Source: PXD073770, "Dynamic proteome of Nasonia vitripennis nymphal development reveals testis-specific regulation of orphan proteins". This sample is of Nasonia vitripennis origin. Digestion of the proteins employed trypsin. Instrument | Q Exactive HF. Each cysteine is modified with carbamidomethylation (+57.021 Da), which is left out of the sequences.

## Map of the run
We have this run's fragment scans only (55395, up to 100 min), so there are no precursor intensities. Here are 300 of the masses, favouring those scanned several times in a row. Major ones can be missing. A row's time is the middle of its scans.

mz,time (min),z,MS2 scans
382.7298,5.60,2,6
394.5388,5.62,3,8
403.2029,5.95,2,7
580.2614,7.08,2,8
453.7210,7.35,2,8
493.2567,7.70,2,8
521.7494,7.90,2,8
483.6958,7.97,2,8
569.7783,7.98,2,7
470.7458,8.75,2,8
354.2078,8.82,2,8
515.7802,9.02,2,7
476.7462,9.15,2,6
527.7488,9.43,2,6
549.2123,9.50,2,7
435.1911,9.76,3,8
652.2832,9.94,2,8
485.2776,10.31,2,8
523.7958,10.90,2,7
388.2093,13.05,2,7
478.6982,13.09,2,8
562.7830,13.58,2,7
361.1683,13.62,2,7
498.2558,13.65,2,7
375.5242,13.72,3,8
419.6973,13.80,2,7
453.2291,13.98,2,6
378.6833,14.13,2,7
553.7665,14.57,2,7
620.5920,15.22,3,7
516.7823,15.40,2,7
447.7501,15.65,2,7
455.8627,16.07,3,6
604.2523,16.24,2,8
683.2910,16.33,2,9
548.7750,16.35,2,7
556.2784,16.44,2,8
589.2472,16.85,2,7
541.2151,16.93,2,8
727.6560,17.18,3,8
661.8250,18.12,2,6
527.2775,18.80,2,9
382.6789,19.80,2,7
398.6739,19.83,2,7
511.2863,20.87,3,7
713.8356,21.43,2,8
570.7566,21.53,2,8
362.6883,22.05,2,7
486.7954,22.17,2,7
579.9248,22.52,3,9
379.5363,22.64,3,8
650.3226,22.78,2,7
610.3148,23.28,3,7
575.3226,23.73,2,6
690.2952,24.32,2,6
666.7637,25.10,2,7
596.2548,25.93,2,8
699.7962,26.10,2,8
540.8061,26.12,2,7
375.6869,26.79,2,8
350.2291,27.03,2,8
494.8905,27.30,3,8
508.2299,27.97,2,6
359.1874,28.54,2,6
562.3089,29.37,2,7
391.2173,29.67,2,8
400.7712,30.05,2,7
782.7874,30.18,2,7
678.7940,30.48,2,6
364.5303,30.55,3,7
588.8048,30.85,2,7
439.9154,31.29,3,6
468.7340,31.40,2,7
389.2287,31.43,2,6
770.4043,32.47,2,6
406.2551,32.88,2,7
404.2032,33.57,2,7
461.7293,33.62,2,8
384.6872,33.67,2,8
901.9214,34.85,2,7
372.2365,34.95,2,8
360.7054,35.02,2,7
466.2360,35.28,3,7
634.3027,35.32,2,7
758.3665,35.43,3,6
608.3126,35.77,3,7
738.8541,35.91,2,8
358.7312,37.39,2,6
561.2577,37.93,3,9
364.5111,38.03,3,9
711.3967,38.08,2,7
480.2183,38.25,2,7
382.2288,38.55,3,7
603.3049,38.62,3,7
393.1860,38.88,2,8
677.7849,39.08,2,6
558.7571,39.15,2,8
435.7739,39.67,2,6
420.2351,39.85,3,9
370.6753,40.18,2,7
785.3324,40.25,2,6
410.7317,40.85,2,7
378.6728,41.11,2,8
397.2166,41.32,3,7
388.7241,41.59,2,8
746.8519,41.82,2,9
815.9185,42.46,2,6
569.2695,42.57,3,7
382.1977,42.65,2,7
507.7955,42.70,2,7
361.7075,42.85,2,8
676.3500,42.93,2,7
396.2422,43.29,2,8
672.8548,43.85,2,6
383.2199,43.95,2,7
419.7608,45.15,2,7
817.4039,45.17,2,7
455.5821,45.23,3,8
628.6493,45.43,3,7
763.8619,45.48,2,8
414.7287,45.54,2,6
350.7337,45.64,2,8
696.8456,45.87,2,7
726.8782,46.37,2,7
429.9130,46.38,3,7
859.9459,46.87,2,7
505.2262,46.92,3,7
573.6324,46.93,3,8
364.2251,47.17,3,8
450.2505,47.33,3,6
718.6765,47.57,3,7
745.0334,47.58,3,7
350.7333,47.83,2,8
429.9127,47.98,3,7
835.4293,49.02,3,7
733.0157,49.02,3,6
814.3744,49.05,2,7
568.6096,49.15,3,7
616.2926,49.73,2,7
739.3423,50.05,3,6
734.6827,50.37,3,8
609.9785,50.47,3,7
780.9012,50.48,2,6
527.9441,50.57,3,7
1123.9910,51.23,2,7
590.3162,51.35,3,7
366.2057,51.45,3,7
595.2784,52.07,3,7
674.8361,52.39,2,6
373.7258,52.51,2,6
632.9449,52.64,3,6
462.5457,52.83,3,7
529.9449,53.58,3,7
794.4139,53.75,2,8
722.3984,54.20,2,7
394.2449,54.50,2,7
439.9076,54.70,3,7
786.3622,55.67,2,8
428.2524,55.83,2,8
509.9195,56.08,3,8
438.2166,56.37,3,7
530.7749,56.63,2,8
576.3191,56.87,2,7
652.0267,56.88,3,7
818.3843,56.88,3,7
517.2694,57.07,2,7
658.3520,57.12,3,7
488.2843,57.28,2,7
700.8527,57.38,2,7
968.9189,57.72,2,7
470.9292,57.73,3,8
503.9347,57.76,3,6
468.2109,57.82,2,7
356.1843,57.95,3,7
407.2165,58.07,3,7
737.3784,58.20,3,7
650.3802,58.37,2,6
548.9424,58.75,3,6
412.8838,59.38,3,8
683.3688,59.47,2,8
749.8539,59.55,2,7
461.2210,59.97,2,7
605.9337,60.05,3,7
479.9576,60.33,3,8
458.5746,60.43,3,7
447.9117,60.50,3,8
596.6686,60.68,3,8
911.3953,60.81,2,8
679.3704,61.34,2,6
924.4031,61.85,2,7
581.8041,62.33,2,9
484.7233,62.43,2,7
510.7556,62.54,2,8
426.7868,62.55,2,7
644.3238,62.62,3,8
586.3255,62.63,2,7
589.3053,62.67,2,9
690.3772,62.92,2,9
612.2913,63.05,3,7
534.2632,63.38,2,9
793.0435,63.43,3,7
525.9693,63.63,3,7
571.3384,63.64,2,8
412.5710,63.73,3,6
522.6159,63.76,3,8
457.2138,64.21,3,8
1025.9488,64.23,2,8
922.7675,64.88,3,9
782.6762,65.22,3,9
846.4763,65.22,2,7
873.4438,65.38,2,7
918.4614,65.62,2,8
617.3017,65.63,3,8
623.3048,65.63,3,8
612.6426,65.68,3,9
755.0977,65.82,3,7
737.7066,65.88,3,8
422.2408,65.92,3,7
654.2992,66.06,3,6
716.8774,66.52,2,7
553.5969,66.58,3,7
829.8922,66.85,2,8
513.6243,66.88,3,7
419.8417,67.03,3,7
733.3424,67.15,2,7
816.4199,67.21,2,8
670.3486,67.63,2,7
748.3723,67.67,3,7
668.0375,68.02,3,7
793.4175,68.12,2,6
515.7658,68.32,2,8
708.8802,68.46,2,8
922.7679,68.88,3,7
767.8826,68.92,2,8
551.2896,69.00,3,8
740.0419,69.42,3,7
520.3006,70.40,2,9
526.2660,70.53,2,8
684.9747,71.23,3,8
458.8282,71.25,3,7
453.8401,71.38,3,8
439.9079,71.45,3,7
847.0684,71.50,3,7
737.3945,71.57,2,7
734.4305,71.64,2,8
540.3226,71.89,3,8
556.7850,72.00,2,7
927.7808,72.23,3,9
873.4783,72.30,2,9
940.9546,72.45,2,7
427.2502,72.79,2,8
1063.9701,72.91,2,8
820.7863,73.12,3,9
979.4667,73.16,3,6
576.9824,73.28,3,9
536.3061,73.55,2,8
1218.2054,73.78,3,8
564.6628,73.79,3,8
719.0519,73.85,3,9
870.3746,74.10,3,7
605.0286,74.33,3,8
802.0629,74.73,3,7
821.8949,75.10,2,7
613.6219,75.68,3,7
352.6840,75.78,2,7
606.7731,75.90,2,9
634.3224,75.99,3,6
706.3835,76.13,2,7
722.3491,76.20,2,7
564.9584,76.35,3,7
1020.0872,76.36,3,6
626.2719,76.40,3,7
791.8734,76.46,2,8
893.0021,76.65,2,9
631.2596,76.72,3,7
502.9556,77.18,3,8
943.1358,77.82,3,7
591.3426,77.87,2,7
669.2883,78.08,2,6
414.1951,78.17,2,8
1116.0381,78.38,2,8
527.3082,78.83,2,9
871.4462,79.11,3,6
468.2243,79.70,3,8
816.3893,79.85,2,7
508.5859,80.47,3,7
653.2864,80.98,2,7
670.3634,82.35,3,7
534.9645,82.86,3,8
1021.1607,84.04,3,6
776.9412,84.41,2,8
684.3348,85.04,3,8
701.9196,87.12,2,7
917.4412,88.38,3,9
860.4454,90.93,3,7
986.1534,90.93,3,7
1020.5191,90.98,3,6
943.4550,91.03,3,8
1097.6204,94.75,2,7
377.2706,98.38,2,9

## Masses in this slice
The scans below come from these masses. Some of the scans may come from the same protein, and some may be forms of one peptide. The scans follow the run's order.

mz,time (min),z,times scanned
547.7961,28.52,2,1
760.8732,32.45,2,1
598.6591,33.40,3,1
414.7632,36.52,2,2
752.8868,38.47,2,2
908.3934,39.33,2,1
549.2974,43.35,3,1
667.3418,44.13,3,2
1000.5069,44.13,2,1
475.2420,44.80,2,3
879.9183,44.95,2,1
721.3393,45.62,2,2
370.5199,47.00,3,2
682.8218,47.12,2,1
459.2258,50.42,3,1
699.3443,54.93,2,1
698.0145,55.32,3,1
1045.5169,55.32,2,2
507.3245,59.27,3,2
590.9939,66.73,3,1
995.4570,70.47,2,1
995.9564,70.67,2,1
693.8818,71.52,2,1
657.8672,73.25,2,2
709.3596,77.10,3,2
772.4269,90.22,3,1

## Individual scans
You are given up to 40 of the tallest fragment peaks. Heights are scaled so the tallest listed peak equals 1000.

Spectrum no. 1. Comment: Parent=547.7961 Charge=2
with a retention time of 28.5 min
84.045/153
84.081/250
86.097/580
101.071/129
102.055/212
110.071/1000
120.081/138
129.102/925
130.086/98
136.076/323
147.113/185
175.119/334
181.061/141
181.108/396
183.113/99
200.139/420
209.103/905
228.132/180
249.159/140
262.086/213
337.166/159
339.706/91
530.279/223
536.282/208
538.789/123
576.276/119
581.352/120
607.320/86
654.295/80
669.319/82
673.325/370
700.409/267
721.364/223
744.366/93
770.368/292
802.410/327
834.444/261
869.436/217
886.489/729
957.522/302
Fragment matches: 175.119 y1 +R; 700.409 y6; 886.489 y7 +W; 957.522 y8 +A; 209.103 b2 +HA; 181.108 a2; 538.789 parent-H2O++; 84.045 imm. Q-NH3; 86.097 imm. L/I; 101.071 imm. Q; 110.071 imm. H
Proposed peptide: HAWANQIVR
P(correct): 0.99

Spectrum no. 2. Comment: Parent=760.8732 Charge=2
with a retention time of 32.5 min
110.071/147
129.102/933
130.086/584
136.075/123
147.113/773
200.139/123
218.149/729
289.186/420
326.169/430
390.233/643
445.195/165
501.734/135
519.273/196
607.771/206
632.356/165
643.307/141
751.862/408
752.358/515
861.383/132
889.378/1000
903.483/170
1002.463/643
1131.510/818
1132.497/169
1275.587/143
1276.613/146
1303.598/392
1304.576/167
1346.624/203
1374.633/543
Fragment matches: 147.113 y1 +K; 218.149 y2 +A; 289.186 y3 +A; 390.233 y4 +T; 519.273 y5 +E; 632.356 y6 +I; 889.378 b7; 445.195 b7++; 1002.463 b8 +I; 501.734 b8++; 1131.510 b9 +E; 1303.598 b11 +TA; 1374.633 b12 +A; 129.102 y1-H2O; 130.086 y1-NH3; 200.139 y2-H2O; 1346.624 y12-H2O; 607.771 b10-H2O++; 643.307 b11-H2O++; 861.383 a7; 1275.587 a11; 751.862 parent-H2O++; 752.358 parent-NH3++
Proposed peptide: RDECQSIIETAAK
P(correct): 0.99

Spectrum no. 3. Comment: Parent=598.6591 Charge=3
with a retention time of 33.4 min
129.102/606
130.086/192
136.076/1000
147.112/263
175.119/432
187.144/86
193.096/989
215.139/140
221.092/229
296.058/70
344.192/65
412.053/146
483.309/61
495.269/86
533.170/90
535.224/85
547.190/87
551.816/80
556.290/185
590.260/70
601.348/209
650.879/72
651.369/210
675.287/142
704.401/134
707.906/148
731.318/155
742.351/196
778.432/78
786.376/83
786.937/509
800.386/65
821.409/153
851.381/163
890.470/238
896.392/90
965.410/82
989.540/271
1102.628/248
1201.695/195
Fragment matches: 175.119 y1 +R; 704.401 y6; 890.470 y8 +AD; 989.540 y9 +V; 495.269 y9++; 1102.628 y10 +I; 551.816 y10++; 1201.695 y11 +V; 601.348 y11++; 650.879 y12++ +V; 707.906 y13++ +N; 786.937 y15++ +GT; 221.092 b2 +GY; 344.192 y6-NH3++; 778.432 y15-NH3++; 193.096 a2; 136.076 imm. Y
Proposed peptide: GYGTNVVIVADKDASKR isolated at M+1
P(correct): 0.99

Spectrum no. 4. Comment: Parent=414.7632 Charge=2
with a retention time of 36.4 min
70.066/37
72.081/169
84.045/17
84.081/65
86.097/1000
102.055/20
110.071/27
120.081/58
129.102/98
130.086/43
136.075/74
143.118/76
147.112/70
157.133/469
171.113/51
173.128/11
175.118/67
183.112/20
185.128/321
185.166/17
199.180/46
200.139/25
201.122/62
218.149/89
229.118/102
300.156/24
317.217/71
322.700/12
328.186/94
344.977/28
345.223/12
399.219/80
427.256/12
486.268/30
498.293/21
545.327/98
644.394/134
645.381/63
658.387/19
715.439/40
Fragment matches: 147.112 y1 +K; 218.149 y2 +A; 317.217 y3 +V; 545.327 y5 +EV; 644.394 y6 +V; 322.700 y6++; 715.439 y7 +A; 185.128 b2 +LA; 129.102 y1-H2O; 130.086 y1-NH3; 200.139 y2-H2O; 201.122 y2-NH3; 157.133 a2; 143.118 int(AV-CO); 171.113 int(AV); 229.118 int(VE); 300.156 int(AVE); 328.186 int(VEV); 427.256 int(VEVV); 72.081 imm. V; 84.045 imm. E-H2O; 84.081 imm. K-NH3; 86.097 imm. L/I; 102.055 imm. E
Proposed peptide: LAVEVVAK
P(correct): 0.99

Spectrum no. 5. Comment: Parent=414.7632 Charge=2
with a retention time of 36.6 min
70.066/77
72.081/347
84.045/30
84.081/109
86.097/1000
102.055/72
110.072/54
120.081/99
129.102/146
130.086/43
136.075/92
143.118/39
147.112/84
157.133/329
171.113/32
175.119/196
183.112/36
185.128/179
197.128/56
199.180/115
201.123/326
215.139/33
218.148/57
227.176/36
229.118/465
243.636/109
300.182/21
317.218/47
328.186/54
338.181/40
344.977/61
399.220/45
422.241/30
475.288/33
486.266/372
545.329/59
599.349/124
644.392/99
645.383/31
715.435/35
The same precursor as scan 4 and at about the same time. The peaks in common include scan 4's b2, y1, y2, y3, y5, y6 and y7.
Fragment matches: 147.112 y1 +K; 218.148 y2 +A; 317.218 y3 +V; 545.329 y5 +EV; 644.392 y6 +V; 715.435 y7 +A; 185.128 b2 +LA; 129.102 y1-H2O; 130.086 y1-NH3; 201.123 y2-NH3; 157.133 a2; 143.118 int(AV-CO); 171.113 int(AV); 229.118 int(VE); 328.186 int(VEV); 399.220 int(AVEV); 72.081 imm. V; 84.045 imm. E-H2O; 84.081 imm. K-NH3; 86.097 imm. L/I; 102.055 imm. E
Proposed peptide: LAVEVVAK
P(correct): 0.99

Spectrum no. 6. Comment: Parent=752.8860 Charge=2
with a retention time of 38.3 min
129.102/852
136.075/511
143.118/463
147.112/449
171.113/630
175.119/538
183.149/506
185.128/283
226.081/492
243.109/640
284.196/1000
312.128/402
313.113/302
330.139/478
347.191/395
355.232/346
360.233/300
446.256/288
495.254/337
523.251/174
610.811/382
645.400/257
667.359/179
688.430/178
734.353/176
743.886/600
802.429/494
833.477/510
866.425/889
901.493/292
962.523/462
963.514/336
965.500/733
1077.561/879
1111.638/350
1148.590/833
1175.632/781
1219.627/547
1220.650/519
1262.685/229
Fragment matches: 147.112 y1 +K; 347.191 y3 +AE; 446.256 y4 +V; 866.425 y8; 965.500 y9 +V; 1175.632 y11 +PI; 243.109 b2 +QN; 330.139 b3 +S; 129.102 y1-H2O; 802.429 y8-CH4SO; 901.493 y9-CH4SO; 1111.638 y11-CH4SO; 226.081 b2-NH3; 312.128 b3-H2O; 313.113 b3-NH3; 523.251 b5-NH3; 743.886 parent-H2O++
Proposed peptide: QNSPIVSSM(+15.99)VVAEK
P(correct): 0.99
Another precursor seems to contribute: GILAADESTATIGKR/2 at m/z 751.91, with 171.113 b2; 175.119 y1; 284.196 b3; 355.232 b4; 360.233 y3; 645.400 y6; 833.477 y8; 962.523 y9; 1148.590 y11; 1219.627 y12

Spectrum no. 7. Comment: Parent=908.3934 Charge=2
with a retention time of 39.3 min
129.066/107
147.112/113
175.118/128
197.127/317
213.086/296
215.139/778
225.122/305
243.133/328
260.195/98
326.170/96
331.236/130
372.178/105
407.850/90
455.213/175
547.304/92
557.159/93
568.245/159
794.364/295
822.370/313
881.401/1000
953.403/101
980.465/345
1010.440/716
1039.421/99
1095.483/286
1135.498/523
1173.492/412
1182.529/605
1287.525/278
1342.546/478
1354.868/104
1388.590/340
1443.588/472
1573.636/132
Fragment matches: 175.118 y1 +R; 822.370 y7; 953.403 y8 +M; 1010.440 y9 +G; 1173.492 y10 +Y; 1287.525 y11 +N; 1388.590 y12 +T; 1573.636 y14 +GQ
Proposed peptide: GNAGQTNYGMSNSVMER
P(correct): 0.90

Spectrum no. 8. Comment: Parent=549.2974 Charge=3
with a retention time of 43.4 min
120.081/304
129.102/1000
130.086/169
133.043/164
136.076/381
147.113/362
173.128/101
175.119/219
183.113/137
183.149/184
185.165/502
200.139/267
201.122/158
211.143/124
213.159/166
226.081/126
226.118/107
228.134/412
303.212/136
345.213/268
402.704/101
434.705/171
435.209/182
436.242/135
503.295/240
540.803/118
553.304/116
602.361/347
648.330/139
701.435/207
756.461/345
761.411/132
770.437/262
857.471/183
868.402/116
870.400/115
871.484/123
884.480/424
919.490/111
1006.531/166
Fragment matches: 175.119 y1 +R; 303.212 y2 +K; 503.295 y4 +AE; 602.361 y5 +V; 701.435 y6 +V; 919.490 y8 +SM; 1006.531 y9 +S; 553.304 y10++ +V; 226.081 b2-NH3
Proposed peptide: QNSPIVSSMVVAEKR isolated at M+1
P(correct): 0.99

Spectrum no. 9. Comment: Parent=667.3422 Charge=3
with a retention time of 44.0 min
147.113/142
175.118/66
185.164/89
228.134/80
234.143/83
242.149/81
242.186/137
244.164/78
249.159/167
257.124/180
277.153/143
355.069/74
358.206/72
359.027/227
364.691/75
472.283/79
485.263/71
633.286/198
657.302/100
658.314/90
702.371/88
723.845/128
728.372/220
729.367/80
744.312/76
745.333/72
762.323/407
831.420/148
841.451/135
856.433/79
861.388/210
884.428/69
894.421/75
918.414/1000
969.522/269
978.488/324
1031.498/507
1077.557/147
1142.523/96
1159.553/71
Fragment matches: 147.113 y1 +K; 633.286 y5; 762.323 y6 +E; 861.388 y7 +V; 918.414 y8 +G; 1031.498 y9 +L; 1159.553 y10 +Q; 242.186 b2 +IK; 728.372 b7; 364.691 b7++; 841.451 b8 +L; 969.522 b9 +Q; 485.263 b9++; 744.312 y6-H2O; 1142.523 y10-NH3; 242.149 int(LQ); 657.302 int(PASCLQ)
Proposed peptide: IKAPASCLQLGVENNEEK
P(correct): 0.99
Another precursor seems to contribute: GAQVFEETPVTR/2 at m/z 667.34, with 175.118 y1; 257.124 b3; 472.283 y4; 702.371 y6; 831.420 y7; 978.488 y8; 1077.557 y9

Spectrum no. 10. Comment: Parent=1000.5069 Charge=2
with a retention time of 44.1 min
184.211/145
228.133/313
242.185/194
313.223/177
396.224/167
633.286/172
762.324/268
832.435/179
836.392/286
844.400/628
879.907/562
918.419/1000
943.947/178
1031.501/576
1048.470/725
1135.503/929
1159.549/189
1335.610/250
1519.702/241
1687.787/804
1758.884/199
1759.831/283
Same neutral mass as scan 9, in a different charge state and at about the same time. Recurring here: that scan's b2, y5, y6, y8, y9 and y10.
Fragment matches: 633.286 y5; 762.324 y6 +E; 918.419 y8 +GV; 1031.501 y9 +L; 1159.549 y10 +Q; 1519.702 y13 +SCL; 1687.787 y15 +PA; 844.400 y15++; 879.907 y16++ +A; 242.185 b2 +IK; 313.223 b3 +A
Proposed peptide: IKAPASCLQLGVENNEEK
P(correct): 0.90

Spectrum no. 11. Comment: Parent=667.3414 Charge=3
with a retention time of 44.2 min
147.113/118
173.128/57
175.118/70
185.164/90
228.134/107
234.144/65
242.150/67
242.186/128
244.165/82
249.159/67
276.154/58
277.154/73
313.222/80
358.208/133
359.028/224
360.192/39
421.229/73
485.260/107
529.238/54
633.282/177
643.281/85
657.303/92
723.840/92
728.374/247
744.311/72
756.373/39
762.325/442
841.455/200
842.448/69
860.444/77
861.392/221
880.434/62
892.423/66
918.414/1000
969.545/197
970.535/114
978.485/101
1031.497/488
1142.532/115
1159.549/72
Same precursor as scan 9 and at about the same time. Shared peaks include scan 9's b9++, y1, y5, y6, y7, y8, y9 and y10.
Fragment matches: 147.113 y1 +K; 276.154 y2 +E; 633.282 y5 +NNE; 762.325 y6 +E; 861.392 y7 +V; 918.414 y8 +G; 1031.497 y9 +L; 1159.549 y10 +Q; 242.186 b2 +IK; 313.222 b3 +A; 728.374 b7; 841.455 b8 +L; 421.229 b8++; 485.260 b9++ +Q; 744.311 y6-H2O; 1142.532 y10-NH3; 242.150 int(LQ); 529.238 int(PASCL); 657.303 int(PASCLQ)
Proposed peptide: IKAPASCLQLGVENNEEK
P(correct): 0.99

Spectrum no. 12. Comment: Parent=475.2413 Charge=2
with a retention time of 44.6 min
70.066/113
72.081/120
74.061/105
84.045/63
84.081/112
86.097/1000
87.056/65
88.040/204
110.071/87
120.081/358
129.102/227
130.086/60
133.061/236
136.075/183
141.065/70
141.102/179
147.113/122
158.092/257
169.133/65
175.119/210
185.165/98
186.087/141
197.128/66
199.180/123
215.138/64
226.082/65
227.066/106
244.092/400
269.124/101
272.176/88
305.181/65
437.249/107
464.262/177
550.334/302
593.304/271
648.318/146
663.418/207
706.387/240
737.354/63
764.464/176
Fragment matches: 175.119 y1 +R; 464.262 y4 +AAF; 593.304 y5 +E; 706.387 y6 +I; 244.092 b2 +DQ; 158.092 y1-NH3; 226.082 b2-H2O; 227.066 b2-NH3; 88.040 a1; 84.045 imm. E-H2O; 86.097 imm. L/I; 120.081 imm. F
Proposed peptide: DQIEAAFR
P(correct): 0.99
Another precursor seems to contribute: NATILVYR/2 at m/z 475.28, with 186.087 b2; 437.249 y3; 550.334 y4; 663.418 y5; 764.464 y6

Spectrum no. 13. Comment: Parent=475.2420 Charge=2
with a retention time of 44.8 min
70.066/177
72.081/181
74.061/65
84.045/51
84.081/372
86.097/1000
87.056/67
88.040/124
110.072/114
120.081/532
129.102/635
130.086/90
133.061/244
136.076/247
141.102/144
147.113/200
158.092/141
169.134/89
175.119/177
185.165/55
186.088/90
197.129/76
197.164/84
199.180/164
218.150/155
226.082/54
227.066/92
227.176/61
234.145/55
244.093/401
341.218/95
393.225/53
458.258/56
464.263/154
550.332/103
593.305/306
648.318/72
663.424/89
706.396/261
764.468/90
Same precursor as scan 12 and at about the same time. Shared peaks include that scan's b2, y1, y4 and y5.
Fragment matches: 175.119 y1 +R; 393.225 y3 +AF; 464.263 y4 +A; 593.305 y5 +E; 244.093 b2 +DQ; 158.092 y1-NH3; 226.082 b2-H2O; 227.066 b2-NH3; 88.040 a1; 84.045 imm. E-H2O; 86.097 imm. L/I; 120.081 imm. F
Proposed peptide: DQIEAAFR
P(correct): 0.99

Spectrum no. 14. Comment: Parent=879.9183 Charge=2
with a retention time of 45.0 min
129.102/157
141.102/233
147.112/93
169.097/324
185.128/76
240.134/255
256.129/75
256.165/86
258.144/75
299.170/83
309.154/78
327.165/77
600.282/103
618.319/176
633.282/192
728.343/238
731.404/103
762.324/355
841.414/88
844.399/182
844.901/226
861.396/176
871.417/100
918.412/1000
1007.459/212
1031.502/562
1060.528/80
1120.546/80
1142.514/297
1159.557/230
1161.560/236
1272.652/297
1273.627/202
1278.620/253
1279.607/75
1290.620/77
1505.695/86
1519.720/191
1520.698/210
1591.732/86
Compared with scan 10, the neutral mass is about 241.18 Da lighter. Recurring here: that scan's y5, y6, y8, y9, y10, y13 and y15++.
Fragment matches: 147.112 y1 +K; 633.282 y5; 762.324 y6 +E; 861.396 y7 +V; 918.412 y8 +G; 1031.502 y9 +L; 1159.557 y10 +Q; 1272.652 y11 +L; 1519.720 y13 +SC; 844.399 y15++ +PA; 169.097 b2 +AP; 240.134 b3 +A; 327.165 b4 +S; 600.282 b6 +CL; 728.343 b7 +Q; 841.414 b8 +L; 129.102 y1-H2O; 258.144 y2-H2O; 1142.514 y10-NH3; 309.154 b4-H2O; 141.102 a2; 299.170 a4; 871.417 parent-NH3++; 256.129 int(PAS); 844.901 y15++ M+1
Proposed peptide: APASCLQLGVENNEEK
P(correct): 0.99

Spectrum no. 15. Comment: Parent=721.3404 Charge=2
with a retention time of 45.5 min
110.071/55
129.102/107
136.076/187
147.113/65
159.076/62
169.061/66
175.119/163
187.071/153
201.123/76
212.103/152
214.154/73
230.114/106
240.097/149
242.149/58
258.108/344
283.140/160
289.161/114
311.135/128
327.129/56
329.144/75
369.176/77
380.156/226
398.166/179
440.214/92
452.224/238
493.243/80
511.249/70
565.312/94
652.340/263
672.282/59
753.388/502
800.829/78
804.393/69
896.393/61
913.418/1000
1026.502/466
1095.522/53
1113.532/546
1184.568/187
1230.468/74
Fragment matches: 175.119 y1 +R; 289.161 y2 +N; 452.224 y3 +Y; 565.312 y4 +I; 652.340 y5 +S; 753.388 y6 +T; 913.418 y7 +C; 1026.502 y8 +L; 1113.532 y9 +S; 1184.568 y10 +A; 187.071 b2 +EG; 258.108 b3 +A; 329.144 b4 +A; 896.393 y7-NH3; 1095.522 y9-H2O; 169.061 b2-H2O; 240.097 b3-H2O; 311.135 b4-H2O; 398.166 b5-H2O; 511.249 b6-H2O; 159.076 a2; 230.114 a3; 201.123 int(SL); 136.076 imm. Y
Proposed peptide: EGAASLCTSIYNR
P(correct): 0.99

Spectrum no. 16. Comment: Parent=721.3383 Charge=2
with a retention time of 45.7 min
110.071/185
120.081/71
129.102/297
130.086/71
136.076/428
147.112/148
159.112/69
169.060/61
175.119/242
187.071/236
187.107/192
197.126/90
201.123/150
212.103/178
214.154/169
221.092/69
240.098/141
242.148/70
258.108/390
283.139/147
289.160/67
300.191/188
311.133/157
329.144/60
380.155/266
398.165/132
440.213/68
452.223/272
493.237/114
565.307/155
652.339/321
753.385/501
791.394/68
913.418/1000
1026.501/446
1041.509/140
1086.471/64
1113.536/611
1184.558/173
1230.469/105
Same precursor as scan 15 and at about the same time. The peaks in common include that scan's y3, y4, y5, y6, y7, y8, y9 and y10.
Fragment matches: 175.119 y1 +R; 289.160 y2 +N; 452.223 y3 +Y; 565.307 y4 +I; 652.339 y5 +S; 753.385 y6 +T; 913.418 y7 +C; 1026.501 y8 +L; 1113.536 y9 +S; 1184.558 y10 +A; 187.071 b2 +EG; 258.108 b3 +A; 329.144 b4 +A; 169.060 b2-H2O; 240.098 b3-H2O; 311.133 b4-H2O; 398.165 b5-H2O; 201.123 int(SL); 136.076 imm. Y
Proposed peptide: EGAASLCTSIYNR
P(correct): 0.99

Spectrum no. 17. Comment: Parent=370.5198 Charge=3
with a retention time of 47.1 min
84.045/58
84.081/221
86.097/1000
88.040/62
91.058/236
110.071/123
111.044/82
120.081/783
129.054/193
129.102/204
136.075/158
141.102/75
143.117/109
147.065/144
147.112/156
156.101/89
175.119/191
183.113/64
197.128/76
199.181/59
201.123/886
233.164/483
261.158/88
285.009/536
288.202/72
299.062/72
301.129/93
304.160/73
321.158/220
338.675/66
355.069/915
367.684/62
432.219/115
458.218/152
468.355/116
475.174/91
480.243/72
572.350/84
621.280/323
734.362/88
Fragment matches: 147.112 y1 +K; 261.158 y2 +N; 621.280 b5; 734.362 b6 +I; 367.684 b6++; 129.102 y1-H2O; 84.081 imm. K-NH3; 86.097 imm. L/I; 88.040 imm. D
Proposed peptide: RIM(+15.99)GM(+15.99)IDNK
P(correct): 0.35
Also possible: something unlisted (0.65)

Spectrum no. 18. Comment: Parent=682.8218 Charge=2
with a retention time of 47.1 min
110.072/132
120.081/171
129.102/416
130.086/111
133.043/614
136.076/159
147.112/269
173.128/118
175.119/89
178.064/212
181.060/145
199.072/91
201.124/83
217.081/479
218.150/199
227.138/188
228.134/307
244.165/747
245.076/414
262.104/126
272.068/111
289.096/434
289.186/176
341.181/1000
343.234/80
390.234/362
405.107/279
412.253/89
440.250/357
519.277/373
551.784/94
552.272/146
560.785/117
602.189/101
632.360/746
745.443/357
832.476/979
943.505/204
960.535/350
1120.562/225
Compared with scan 2, the neutral mass is about 156.10 Da lighter. Recurring here: that scan's y1, y2, y3, y4, y5 and y6.
Fragment matches: 147.112 y1 +K; 218.150 y2 +A; 289.186 y3 +A; 390.234 y4 +T; 519.277 y5 +E; 632.360 y6 +I; 745.443 y7 +I; 832.476 y8 +S; 960.535 y9 +Q; 1120.562 y10 +C; 560.785 y10++; 245.076 b2 +DE; 405.107 b3 +C; 129.102 y1-H2O; 130.086 y1-NH3; 201.124 y2-NH3; 943.505 y9-NH3; 551.784 y10-H2O++; 552.272 y10-NH3++; 602.189 b5-H2O; 217.081 a2; 289.096 int(CQ); 133.043 imm. C(cam)
Proposed peptide: DECQSIIETAAK
P(correct): 0.99

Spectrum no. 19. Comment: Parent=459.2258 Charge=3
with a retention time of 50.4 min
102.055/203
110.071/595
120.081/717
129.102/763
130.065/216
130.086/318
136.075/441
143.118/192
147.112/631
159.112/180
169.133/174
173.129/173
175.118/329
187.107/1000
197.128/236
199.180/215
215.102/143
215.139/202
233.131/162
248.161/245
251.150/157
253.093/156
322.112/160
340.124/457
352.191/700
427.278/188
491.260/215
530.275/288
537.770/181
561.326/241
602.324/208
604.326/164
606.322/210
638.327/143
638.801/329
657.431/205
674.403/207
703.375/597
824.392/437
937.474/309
Fragment matches: 147.112 y1 +K; 248.161 y2 +T; 491.260 y4 +GW; 638.327 y5 +F; 824.392 y7 +GE; 937.474 y8 +L; 537.770 y9++ +H; 638.801 y11++ +SD; 187.107 b2 +VS; 129.102 y1-H2O; 130.086 y1-NH3; 159.112 a2; 251.150 int(HL); 253.093 int(DH); 322.112 int(SDH-H2O); 340.124 int(SDH); 102.055 imm. E; 110.071 imm. H; 120.081 imm. F
Proposed peptide: VSDHLGEFGWTK
P(correct): 0.99

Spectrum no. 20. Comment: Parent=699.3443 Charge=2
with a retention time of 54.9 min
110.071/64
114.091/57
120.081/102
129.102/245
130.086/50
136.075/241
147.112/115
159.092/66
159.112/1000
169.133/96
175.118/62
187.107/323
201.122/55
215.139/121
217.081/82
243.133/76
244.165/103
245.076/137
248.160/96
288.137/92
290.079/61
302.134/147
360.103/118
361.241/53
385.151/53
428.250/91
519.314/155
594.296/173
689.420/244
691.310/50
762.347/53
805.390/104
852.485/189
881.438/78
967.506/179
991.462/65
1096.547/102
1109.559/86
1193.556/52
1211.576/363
Fragment matches: 147.112 y1 +K; 248.160 y2 +T; 361.241 y3 +I; 519.314 y5 +GT; 689.420 y7 +GL; 852.485 y8 +Y; 967.506 y9 +D; 1096.547 y10 +E; 1211.576 y11 +D; 187.107 b2 +SV; 302.134 b3 +D; 129.102 y1-H2O; 130.086 y1-NH3; 1193.556 y11-H2O; 159.112 a2; 215.139 int(TI); 217.081 int(DE-CO); 245.076 int(DE); 360.103 int(DED); 136.075 imm. Y
Proposed peptide: SVDEDYGLGTITK
P(correct): 0.99

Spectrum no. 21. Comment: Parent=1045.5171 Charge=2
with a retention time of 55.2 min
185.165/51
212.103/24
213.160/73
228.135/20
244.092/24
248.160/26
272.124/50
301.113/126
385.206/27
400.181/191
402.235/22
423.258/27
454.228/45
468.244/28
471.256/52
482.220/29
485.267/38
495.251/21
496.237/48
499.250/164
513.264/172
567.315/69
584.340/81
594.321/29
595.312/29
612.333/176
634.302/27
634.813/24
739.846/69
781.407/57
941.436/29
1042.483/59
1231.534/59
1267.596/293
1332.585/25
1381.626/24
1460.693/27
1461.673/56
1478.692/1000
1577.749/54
Fragment matches: 248.160 y2 +TK; 781.407 y6; 941.436 y7 +C; 1042.483 y8 +T; 1267.596 y10 +PQ; 634.302 y10++; 1381.626 y11 +N; 1478.692 y12 +P; 739.846 y12++; 1577.749 y13 +V; 213.160 b2 +IV; 385.206 b4 +GD; 513.264 b5 +Q; 612.333 b6 +V; 1460.693 y12-H2O; 1461.673 y12-NH3; 495.251 b5-H2O; 496.237 b5-NH3; 594.321 b6-H2O; 595.312 b6-NH3; 185.165 a2; 485.267 a5; 584.340 a6; 212.103 int(PN); 228.135 int(QV); 244.092 int(DQ); 272.124 int(VGD); 301.113 int(GDQ); 400.181 int(VGDQ)
Proposed peptide: IVGDQVPNPQTCYQLETK
P(correct): 0.99

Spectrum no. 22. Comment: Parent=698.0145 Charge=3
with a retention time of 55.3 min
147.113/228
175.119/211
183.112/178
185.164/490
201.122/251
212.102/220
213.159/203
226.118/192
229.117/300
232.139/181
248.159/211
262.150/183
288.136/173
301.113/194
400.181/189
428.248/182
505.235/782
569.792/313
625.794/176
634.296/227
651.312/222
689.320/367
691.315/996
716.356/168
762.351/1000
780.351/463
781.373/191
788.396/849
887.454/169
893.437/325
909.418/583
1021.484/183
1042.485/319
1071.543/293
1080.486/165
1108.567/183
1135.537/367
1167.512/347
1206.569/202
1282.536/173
Fragment matches: 147.113 y1 +K; 248.159 y2 +T; 1042.485 y8; 634.296 y10++ +PQ; 691.315 y11++ +N; 213.159 b2 +IV; 625.794 y10-NH3++; 185.164 a2; 301.113 int(GDQ); 400.181 int(VGDQ)
Proposed peptide: IVGDQVPNPQTCYQLETK isolated at M+2
P(correct): 0.65
Also possible: something unlisted (0.35)

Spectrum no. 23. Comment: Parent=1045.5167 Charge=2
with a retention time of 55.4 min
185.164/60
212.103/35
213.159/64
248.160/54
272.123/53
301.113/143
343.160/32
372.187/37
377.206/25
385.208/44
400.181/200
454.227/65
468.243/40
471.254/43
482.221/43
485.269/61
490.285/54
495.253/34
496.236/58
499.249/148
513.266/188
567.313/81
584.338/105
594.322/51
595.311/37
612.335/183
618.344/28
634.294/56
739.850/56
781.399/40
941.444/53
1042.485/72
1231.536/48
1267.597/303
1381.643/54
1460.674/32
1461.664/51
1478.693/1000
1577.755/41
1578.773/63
The same precursor as scan 21 and at about the same time. Shared peaks include scan 21's y2, y7, y8, y10, y11, y12, y12++ and y13.
Fragment matches: 248.160 y2 +TK; 377.206 y3 +E; 490.285 y4 +L; 618.344 y5 +Q; 941.444 y7 +CY; 1042.485 y8 +T; 1267.597 y10 +PQ; 1381.643 y11 +N; 1478.693 y12 +P; 739.850 y12++; 1577.755 y13 +V; 213.159 b2 +IV; 385.208 b4 +GD; 513.266 b5 +Q; 612.335 b6 +V; 1460.674 y12-H2O; 1461.664 y12-NH3; 495.253 b5-H2O; 496.236 b5-NH3; 594.322 b6-H2O; 595.311 b6-NH3; 185.164 a2; 485.269 a5; 584.338 a6; 212.103 int(PN); 272.123 int(VGD); 301.113 int(GDQ); 343.160 int(DQV); 400.181 int(VGDQ)
Proposed peptide: IVGDQVPNPQTCYQLETK
P(correct): 0.99

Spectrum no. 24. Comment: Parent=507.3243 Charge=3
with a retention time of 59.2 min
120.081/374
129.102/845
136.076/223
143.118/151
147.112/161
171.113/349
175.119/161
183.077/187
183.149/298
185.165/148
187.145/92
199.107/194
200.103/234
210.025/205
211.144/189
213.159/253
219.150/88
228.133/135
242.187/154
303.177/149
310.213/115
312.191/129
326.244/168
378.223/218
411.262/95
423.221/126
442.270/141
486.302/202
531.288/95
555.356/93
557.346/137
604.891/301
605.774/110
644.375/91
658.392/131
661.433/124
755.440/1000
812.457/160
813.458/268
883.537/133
Fragment matches: 175.119 y1 +R; 486.302 y4 +PTL; 557.346 y5 +A; 658.392 y6 +T; 755.440 y7 +P; 378.223 y7++; 883.537 y8 +K; 442.270 y8++; 555.356 y10++ +LL; 604.891 y11++ +V; 661.433 y12++ +I; 199.107 b2 +TP; 312.191 b3 +I; 411.262 b4 +V; 171.113 a2; 183.149 int(PI-CO); 185.165 int(IV-CO); 211.144 int(PI); 213.159 int(IV); 242.187 int(LK); 310.213 int(PIV); 326.244 int(IVL)
Proposed peptide: TPIVLLKPTAPTLR
P(correct): 0.99

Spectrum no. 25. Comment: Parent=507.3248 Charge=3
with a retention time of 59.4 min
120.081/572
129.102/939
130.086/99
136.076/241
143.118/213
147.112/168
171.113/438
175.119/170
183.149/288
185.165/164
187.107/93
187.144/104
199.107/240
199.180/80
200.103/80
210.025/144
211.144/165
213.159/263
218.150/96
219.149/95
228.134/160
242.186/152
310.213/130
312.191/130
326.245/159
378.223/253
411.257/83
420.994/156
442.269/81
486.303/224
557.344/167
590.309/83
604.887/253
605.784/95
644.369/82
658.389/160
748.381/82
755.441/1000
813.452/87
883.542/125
Same precursor as scan 24 and at about the same time. Shared peaks include that scan's y4, y5, y6, y7, y7++, y8, y8++ and y11++.
Fragment matches: 175.119 y1 +R; 486.303 y4 +PTL; 557.344 y5 +A; 658.389 y6 +T; 755.441 y7 +P; 378.223 y7++; 883.542 y8 +K; 442.269 y8++; 604.887 y11++ +VLL; 199.107 b2 +TP; 312.191 b3 +I; 411.257 b4 +V; 171.113 a2; 310.213 int(PIV); 326.245 int(IVL)
Proposed peptide: TPIVLLKPTAPTLR
P(correct): 0.99

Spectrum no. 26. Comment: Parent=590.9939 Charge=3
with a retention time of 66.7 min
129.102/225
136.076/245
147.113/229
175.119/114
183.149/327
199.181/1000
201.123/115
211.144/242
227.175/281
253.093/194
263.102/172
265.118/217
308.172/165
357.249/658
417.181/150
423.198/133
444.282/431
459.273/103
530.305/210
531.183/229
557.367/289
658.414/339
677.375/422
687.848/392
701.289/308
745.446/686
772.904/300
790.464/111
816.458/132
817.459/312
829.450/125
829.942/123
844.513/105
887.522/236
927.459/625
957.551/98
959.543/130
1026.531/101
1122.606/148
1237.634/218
Fragment matches: 147.113 y1 +K; 357.249 y3 +PL; 444.282 y4 +S; 557.367 y5 +L; 658.414 y6 +T; 745.446 y7 +S; 844.513 y8 +V; 959.543 y9 +D; 1122.606 y10 +Y; 1237.634 y11 +D; 687.848 y12++ +H; 772.904 y14++ +AV; 829.450 y15++ +I; 227.175 b2 +LI; 927.459 b8; 1026.531 b9 +V; 129.102 y1-H2O; 199.181 a2; 183.149 int(PL-CO); 201.123 int(LS); 211.144 int(PL); 253.093 int(HD); 308.172 int(AVH); 423.198 int(AVHD); 531.183 int(HDYD); 136.076 imm. Y
Proposed peptide: LIAVHDYDVSTLSPLK
P(correct): 0.99

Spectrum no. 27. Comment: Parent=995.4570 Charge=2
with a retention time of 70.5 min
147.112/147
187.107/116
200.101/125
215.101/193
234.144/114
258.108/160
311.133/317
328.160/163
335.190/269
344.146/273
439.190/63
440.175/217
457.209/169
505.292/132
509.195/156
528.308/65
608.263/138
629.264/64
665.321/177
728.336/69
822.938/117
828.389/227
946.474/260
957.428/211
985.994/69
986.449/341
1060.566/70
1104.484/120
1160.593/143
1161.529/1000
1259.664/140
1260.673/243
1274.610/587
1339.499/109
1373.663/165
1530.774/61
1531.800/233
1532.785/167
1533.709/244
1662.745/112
Fragment matches: 147.112 y1 +K; 234.144 y2 +S; 335.190 y3 +T; 505.292 y5 +GI; 665.321 y6 +C; 828.389 y7 +Y; 957.428 y8 +E; 1104.484 y9 +F; 1161.529 y10 +G; 1274.610 y11 +L; 1373.663 y12 +V; 1533.709 y13 +C; 1662.745 y14 +E; 200.101 b2 +QA; 328.160 b3 +Q; 457.209 b4 +E; 311.133 b3-NH3; 439.190 b4-H2O; 440.175 b4-NH3; 986.449 parent-H2O++; 258.108 int(QE)
Proposed peptide: QAQECVLGFEYCGITSK
P(correct): 0.99

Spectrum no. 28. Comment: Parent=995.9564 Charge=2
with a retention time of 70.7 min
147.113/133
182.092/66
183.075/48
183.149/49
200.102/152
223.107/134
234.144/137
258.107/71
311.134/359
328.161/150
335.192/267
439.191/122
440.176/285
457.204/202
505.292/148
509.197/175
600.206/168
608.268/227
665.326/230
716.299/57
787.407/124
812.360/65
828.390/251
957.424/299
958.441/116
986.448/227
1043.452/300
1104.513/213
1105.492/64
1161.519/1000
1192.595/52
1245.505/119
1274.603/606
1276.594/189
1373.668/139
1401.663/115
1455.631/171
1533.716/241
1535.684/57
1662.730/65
Fragment matches: 147.113 y1 +K; 234.144 y2 +S; 335.192 y3 +T; 505.292 y5 +GI; 665.326 y6 +C; 828.390 y7 +Y; 957.424 y8 +E; 1104.513 y9 +F; 1161.519 y10 +G; 1274.603 y11 +L; 1373.668 y12 +V; 1533.716 y13 +C; 1662.730 y14 +E; 200.102 b2 +QA; 328.161 b3 +Q; 457.204 b4 +E; 716.299 b6 +CV; 182.092 b2-H2O; 183.075 b2-NH3; 311.134 b3-NH3; 439.191 b4-H2O; 440.176 b4-NH3; 600.206 b5-NH3; 812.360 b7-NH3; 986.448 parent-H2O++; 258.107 int(QE)
Proposed peptide: QAQECVLGFEYCGITSK isolated at M+1
P(correct): 0.99

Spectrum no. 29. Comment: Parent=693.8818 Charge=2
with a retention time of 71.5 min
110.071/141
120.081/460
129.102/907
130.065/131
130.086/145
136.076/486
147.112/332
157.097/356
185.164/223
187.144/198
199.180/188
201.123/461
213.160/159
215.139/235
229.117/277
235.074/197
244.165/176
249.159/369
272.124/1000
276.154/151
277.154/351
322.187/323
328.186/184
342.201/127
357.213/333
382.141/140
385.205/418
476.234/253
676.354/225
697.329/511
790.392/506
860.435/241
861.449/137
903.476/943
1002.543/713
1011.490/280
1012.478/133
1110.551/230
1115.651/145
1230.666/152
Fragment matches: 147.112 y1 +K; 276.154 y2 +E; 476.234 y4 +AE; 676.354 y6 +SL; 790.392 y7 +N; 903.476 y8 +L; 1002.543 y9 +V; 1230.666 y11 +DI; 157.097 b2 +GV; 272.124 b3 +D; 385.205 b4 +I; 130.086 y1-NH3; 129.102 a2; 357.213 a4; 185.164 int(IV-CO); 201.123 int(SL); 213.160 int(IV); 229.117 int(DI); 328.186 int(VDI)
Proposed peptide: GVDIVLNSLAEEK
P(correct): 0.90

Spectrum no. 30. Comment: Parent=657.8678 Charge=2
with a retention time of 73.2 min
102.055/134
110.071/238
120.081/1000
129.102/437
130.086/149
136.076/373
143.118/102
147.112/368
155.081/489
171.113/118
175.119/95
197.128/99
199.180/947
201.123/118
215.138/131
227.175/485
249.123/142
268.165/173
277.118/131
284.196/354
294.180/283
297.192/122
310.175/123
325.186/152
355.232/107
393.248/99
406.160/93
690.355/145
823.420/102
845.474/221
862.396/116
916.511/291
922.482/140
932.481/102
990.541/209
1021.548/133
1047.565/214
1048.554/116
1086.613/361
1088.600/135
Fragment matches: 147.112 y1 +K; 294.180 y2 +F; 393.248 y3 +V; 990.541 y9; 1047.565 y10 +G; 155.081 b2 +PG; 268.165 b3 +L; 325.186 b4 +G; 922.482 b10; 1021.548 b11 +V; 129.102 y1-H2O; 130.086 y1-NH3; 297.192 a4; 120.081 imm. F
Proposed peptide: PGLGPAQMAVVFK
P(correct): 0.90

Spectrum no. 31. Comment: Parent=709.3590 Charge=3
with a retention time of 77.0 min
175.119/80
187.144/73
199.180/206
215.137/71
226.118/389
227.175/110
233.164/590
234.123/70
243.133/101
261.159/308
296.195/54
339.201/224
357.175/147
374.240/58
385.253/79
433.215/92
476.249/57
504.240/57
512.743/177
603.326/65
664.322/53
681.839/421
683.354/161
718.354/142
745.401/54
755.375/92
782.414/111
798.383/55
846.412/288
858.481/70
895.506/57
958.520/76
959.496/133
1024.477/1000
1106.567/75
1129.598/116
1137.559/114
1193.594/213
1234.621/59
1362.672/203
Fragment matches: 175.119 y1 +R; 433.215 y4 +GNS; 683.354 y6 +HI; 798.383 y7 +D; 1024.477 y9 +PE; 512.743 y9++; 1137.559 y10 +I; 1362.672 y12 +PQ; 681.839 y12++; 755.375 y13++ +F; 261.159 b2 +FI; 374.240 b3 +L; 233.164 a2; 199.180 int(IL-CO); 215.137 int(LE-CO); 226.118 int(PQ); 227.175 int(IL); 243.133 int(LE); 339.201 int(PQI); 357.175 int(LEN)
Proposed peptide: FILENFPQIPEDHIGNSR
P(correct): 0.99

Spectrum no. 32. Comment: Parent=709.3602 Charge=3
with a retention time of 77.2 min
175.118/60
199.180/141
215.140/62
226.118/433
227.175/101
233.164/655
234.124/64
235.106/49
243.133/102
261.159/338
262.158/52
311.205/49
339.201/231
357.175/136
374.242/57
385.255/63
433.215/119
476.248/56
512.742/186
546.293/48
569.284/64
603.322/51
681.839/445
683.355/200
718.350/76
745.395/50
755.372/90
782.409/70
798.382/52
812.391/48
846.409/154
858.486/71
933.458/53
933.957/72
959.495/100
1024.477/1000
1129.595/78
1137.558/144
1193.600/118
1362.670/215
Same precursor as scan 31 and at about the same time. The peaks in common include that scan's y6, y7, y9, y9++, y10, y12, y12++ and y13++.
Fragment matches: 175.118 y1 +R; 433.215 y4 +GNS; 546.293 y5 +I; 683.355 y6 +H; 798.382 y7 +D; 1024.477 y9 +PE; 512.742 y9++; 1137.558 y10 +I; 569.284 y10++; 1362.670 y12 +PQ; 681.839 y12++; 755.372 y13++ +F; 812.391 y14++ +N; 933.458 y16++ +LE; 261.159 b2 +FI; 374.242 b3 +L; 233.164 a2; 199.180 int(IL-CO); 215.140 int(LE-CO); 226.118 int(PQ); 227.175 int(IL); 243.133 int(LE); 339.201 int(PQI); 357.175 int(LEN); 933.957 y16++ M+1
Proposed peptide: FILENFPQIPEDHIGNSR
P(correct): 0.99

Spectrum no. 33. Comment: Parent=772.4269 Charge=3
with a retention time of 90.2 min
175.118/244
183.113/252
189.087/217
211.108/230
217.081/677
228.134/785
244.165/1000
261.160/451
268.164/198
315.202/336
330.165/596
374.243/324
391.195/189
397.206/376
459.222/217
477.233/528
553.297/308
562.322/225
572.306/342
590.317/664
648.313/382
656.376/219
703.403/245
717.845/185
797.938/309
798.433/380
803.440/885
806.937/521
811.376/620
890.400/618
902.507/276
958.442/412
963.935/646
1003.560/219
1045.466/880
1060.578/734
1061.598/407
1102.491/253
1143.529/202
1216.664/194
Fragment matches: 244.165 y2 +PK; 315.202 y3 +A; 656.376 y6 +NNL; 803.440 y7 +F; 902.507 y8 +V; 1003.560 y9 +T; 1060.578 y10 +G; 1216.664 y12 +GV; 806.937 y16++; 217.081 b2 +SE; 330.165 b3 +I; 477.233 b4 +F; 590.317 b5 +L; 703.403 b6 +I; 797.938 y16-H2O++; 459.222 b4-H2O; 572.306 b5-H2O; 189.087 a2; 562.322 a5; 228.134 int(NL); 261.160 int(IF); 268.164 int(IPG); 374.243 int(IFL); 397.206 int(PGIE); 553.297 int(PGIEGV); 798.433 y16-H2O++ M+1
Proposed peptide: SEIFLIPGIEGVGTVFNNLAPK
P(correct): 0.99

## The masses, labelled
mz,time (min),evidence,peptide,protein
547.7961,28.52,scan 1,HAWANQIVR,Fatty acid synthase (A0A7M7H896)
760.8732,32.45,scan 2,RDECQSIIETAAK,Fatty acid synthase (A0A7M7H896)
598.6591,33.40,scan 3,GYGTNVVIVADKDASKR isolated at M+1,Fatty acid synthase (A0A7M7H896)
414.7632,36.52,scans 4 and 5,LAVEVVAK,Fatty acid synthase (A0A7M7H896)
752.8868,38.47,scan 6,QNSPIVSSM(+15.99)VVAEK,Fatty acid synthase (A0A7M7H896)
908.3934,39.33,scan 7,GNAGQTNYGMSNSVMER,Fatty acid synthase (A0A7M7H896)
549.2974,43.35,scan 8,QNSPIVSSMVVAEKR isolated at M+1,Fatty acid synthase (A0A7M7H896)
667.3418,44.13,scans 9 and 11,IKAPASCLQLGVENNEEK,Fatty acid synthase (A0A7M7H896)
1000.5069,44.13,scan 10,IKAPASCLQLGVENNEEK,Fatty acid synthase (A0A7M7H896)
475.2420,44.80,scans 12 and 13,DQIEAAFR,Fatty acid synthase (A0A7M7H896)
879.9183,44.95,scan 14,APASCLQLGVENNEEK,Fatty acid synthase (A0A7M7H896)
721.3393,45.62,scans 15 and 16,EGAASLCTSIYNR,Fatty acid synthase (A0A7M7H896)
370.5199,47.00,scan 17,RIM(+15.99)GM(+15.99)IDNK (only a guess),"Fatty acid synthase (A0A7M7H896), if the peptide is right"
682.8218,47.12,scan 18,DECQSIIETAAK,Fatty acid synthase (A0A7M7H896)
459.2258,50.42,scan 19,VSDHLGEFGWTK,Fatty acid synthase (A0A7M7H896)
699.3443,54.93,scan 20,SVDEDYGLGTITK,Fatty acid synthase (A0A7M7H896)
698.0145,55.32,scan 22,IVGDQVPNPQTCYQLETK isolated at M+2 (uncertain),"Fatty acid synthase (A0A7M7H896), if the peptide is right"
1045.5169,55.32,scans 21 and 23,IVGDQVPNPQTCYQLETK,Fatty acid synthase (A0A7M7H896)
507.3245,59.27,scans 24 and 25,TPIVLLKPTAPTLR,Fatty acid synthase (A0A7M7H896)
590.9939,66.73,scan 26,LIAVHDYDVSTLSPLK,Fatty acid synthase (A0A7M7H896)
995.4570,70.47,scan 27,QAQECVLGFEYCGITSK,Fatty acid synthase (A0A7M7H896)
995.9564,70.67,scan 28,QAQECVLGFEYCGITSK isolated at M+1,Fatty acid synthase (A0A7M7H896)
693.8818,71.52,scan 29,GVDIVLNSLAEEK,Fatty acid synthase (A0A7M7H896)
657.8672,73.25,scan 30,PGLGPAQMAVVFK,-
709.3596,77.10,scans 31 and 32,FILENFPQIPEDHIGNSR,Fatty acid synthase (A0A7M7H896)
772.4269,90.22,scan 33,SEIFLIPGIEGVGTVFNNLAPK,Fatty acid synthase (A0A7M7H896)

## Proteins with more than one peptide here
- Scans 1, 2, 3, 4, 5, 6, 7, 8, 9, 10, 11, 12, 13, 14, 15, 16, 18, 19, 20, 21, 23, 24, 25, 26, 27, 28, 29, 31, 32 and 33: 21 peptides of Fatty acid synthase (A0A7M7H896). These scans cover residues 1436-1444, 1486-1493, 1496-1512, 1610-1627, 1643-1655, 1737-1744, 1831-1859, 1925-1941, 2000-2014, 2117-2134, 2139-2178 and 2296-2363 of its 2415 residues. Scans 17 and 22 may belong here too.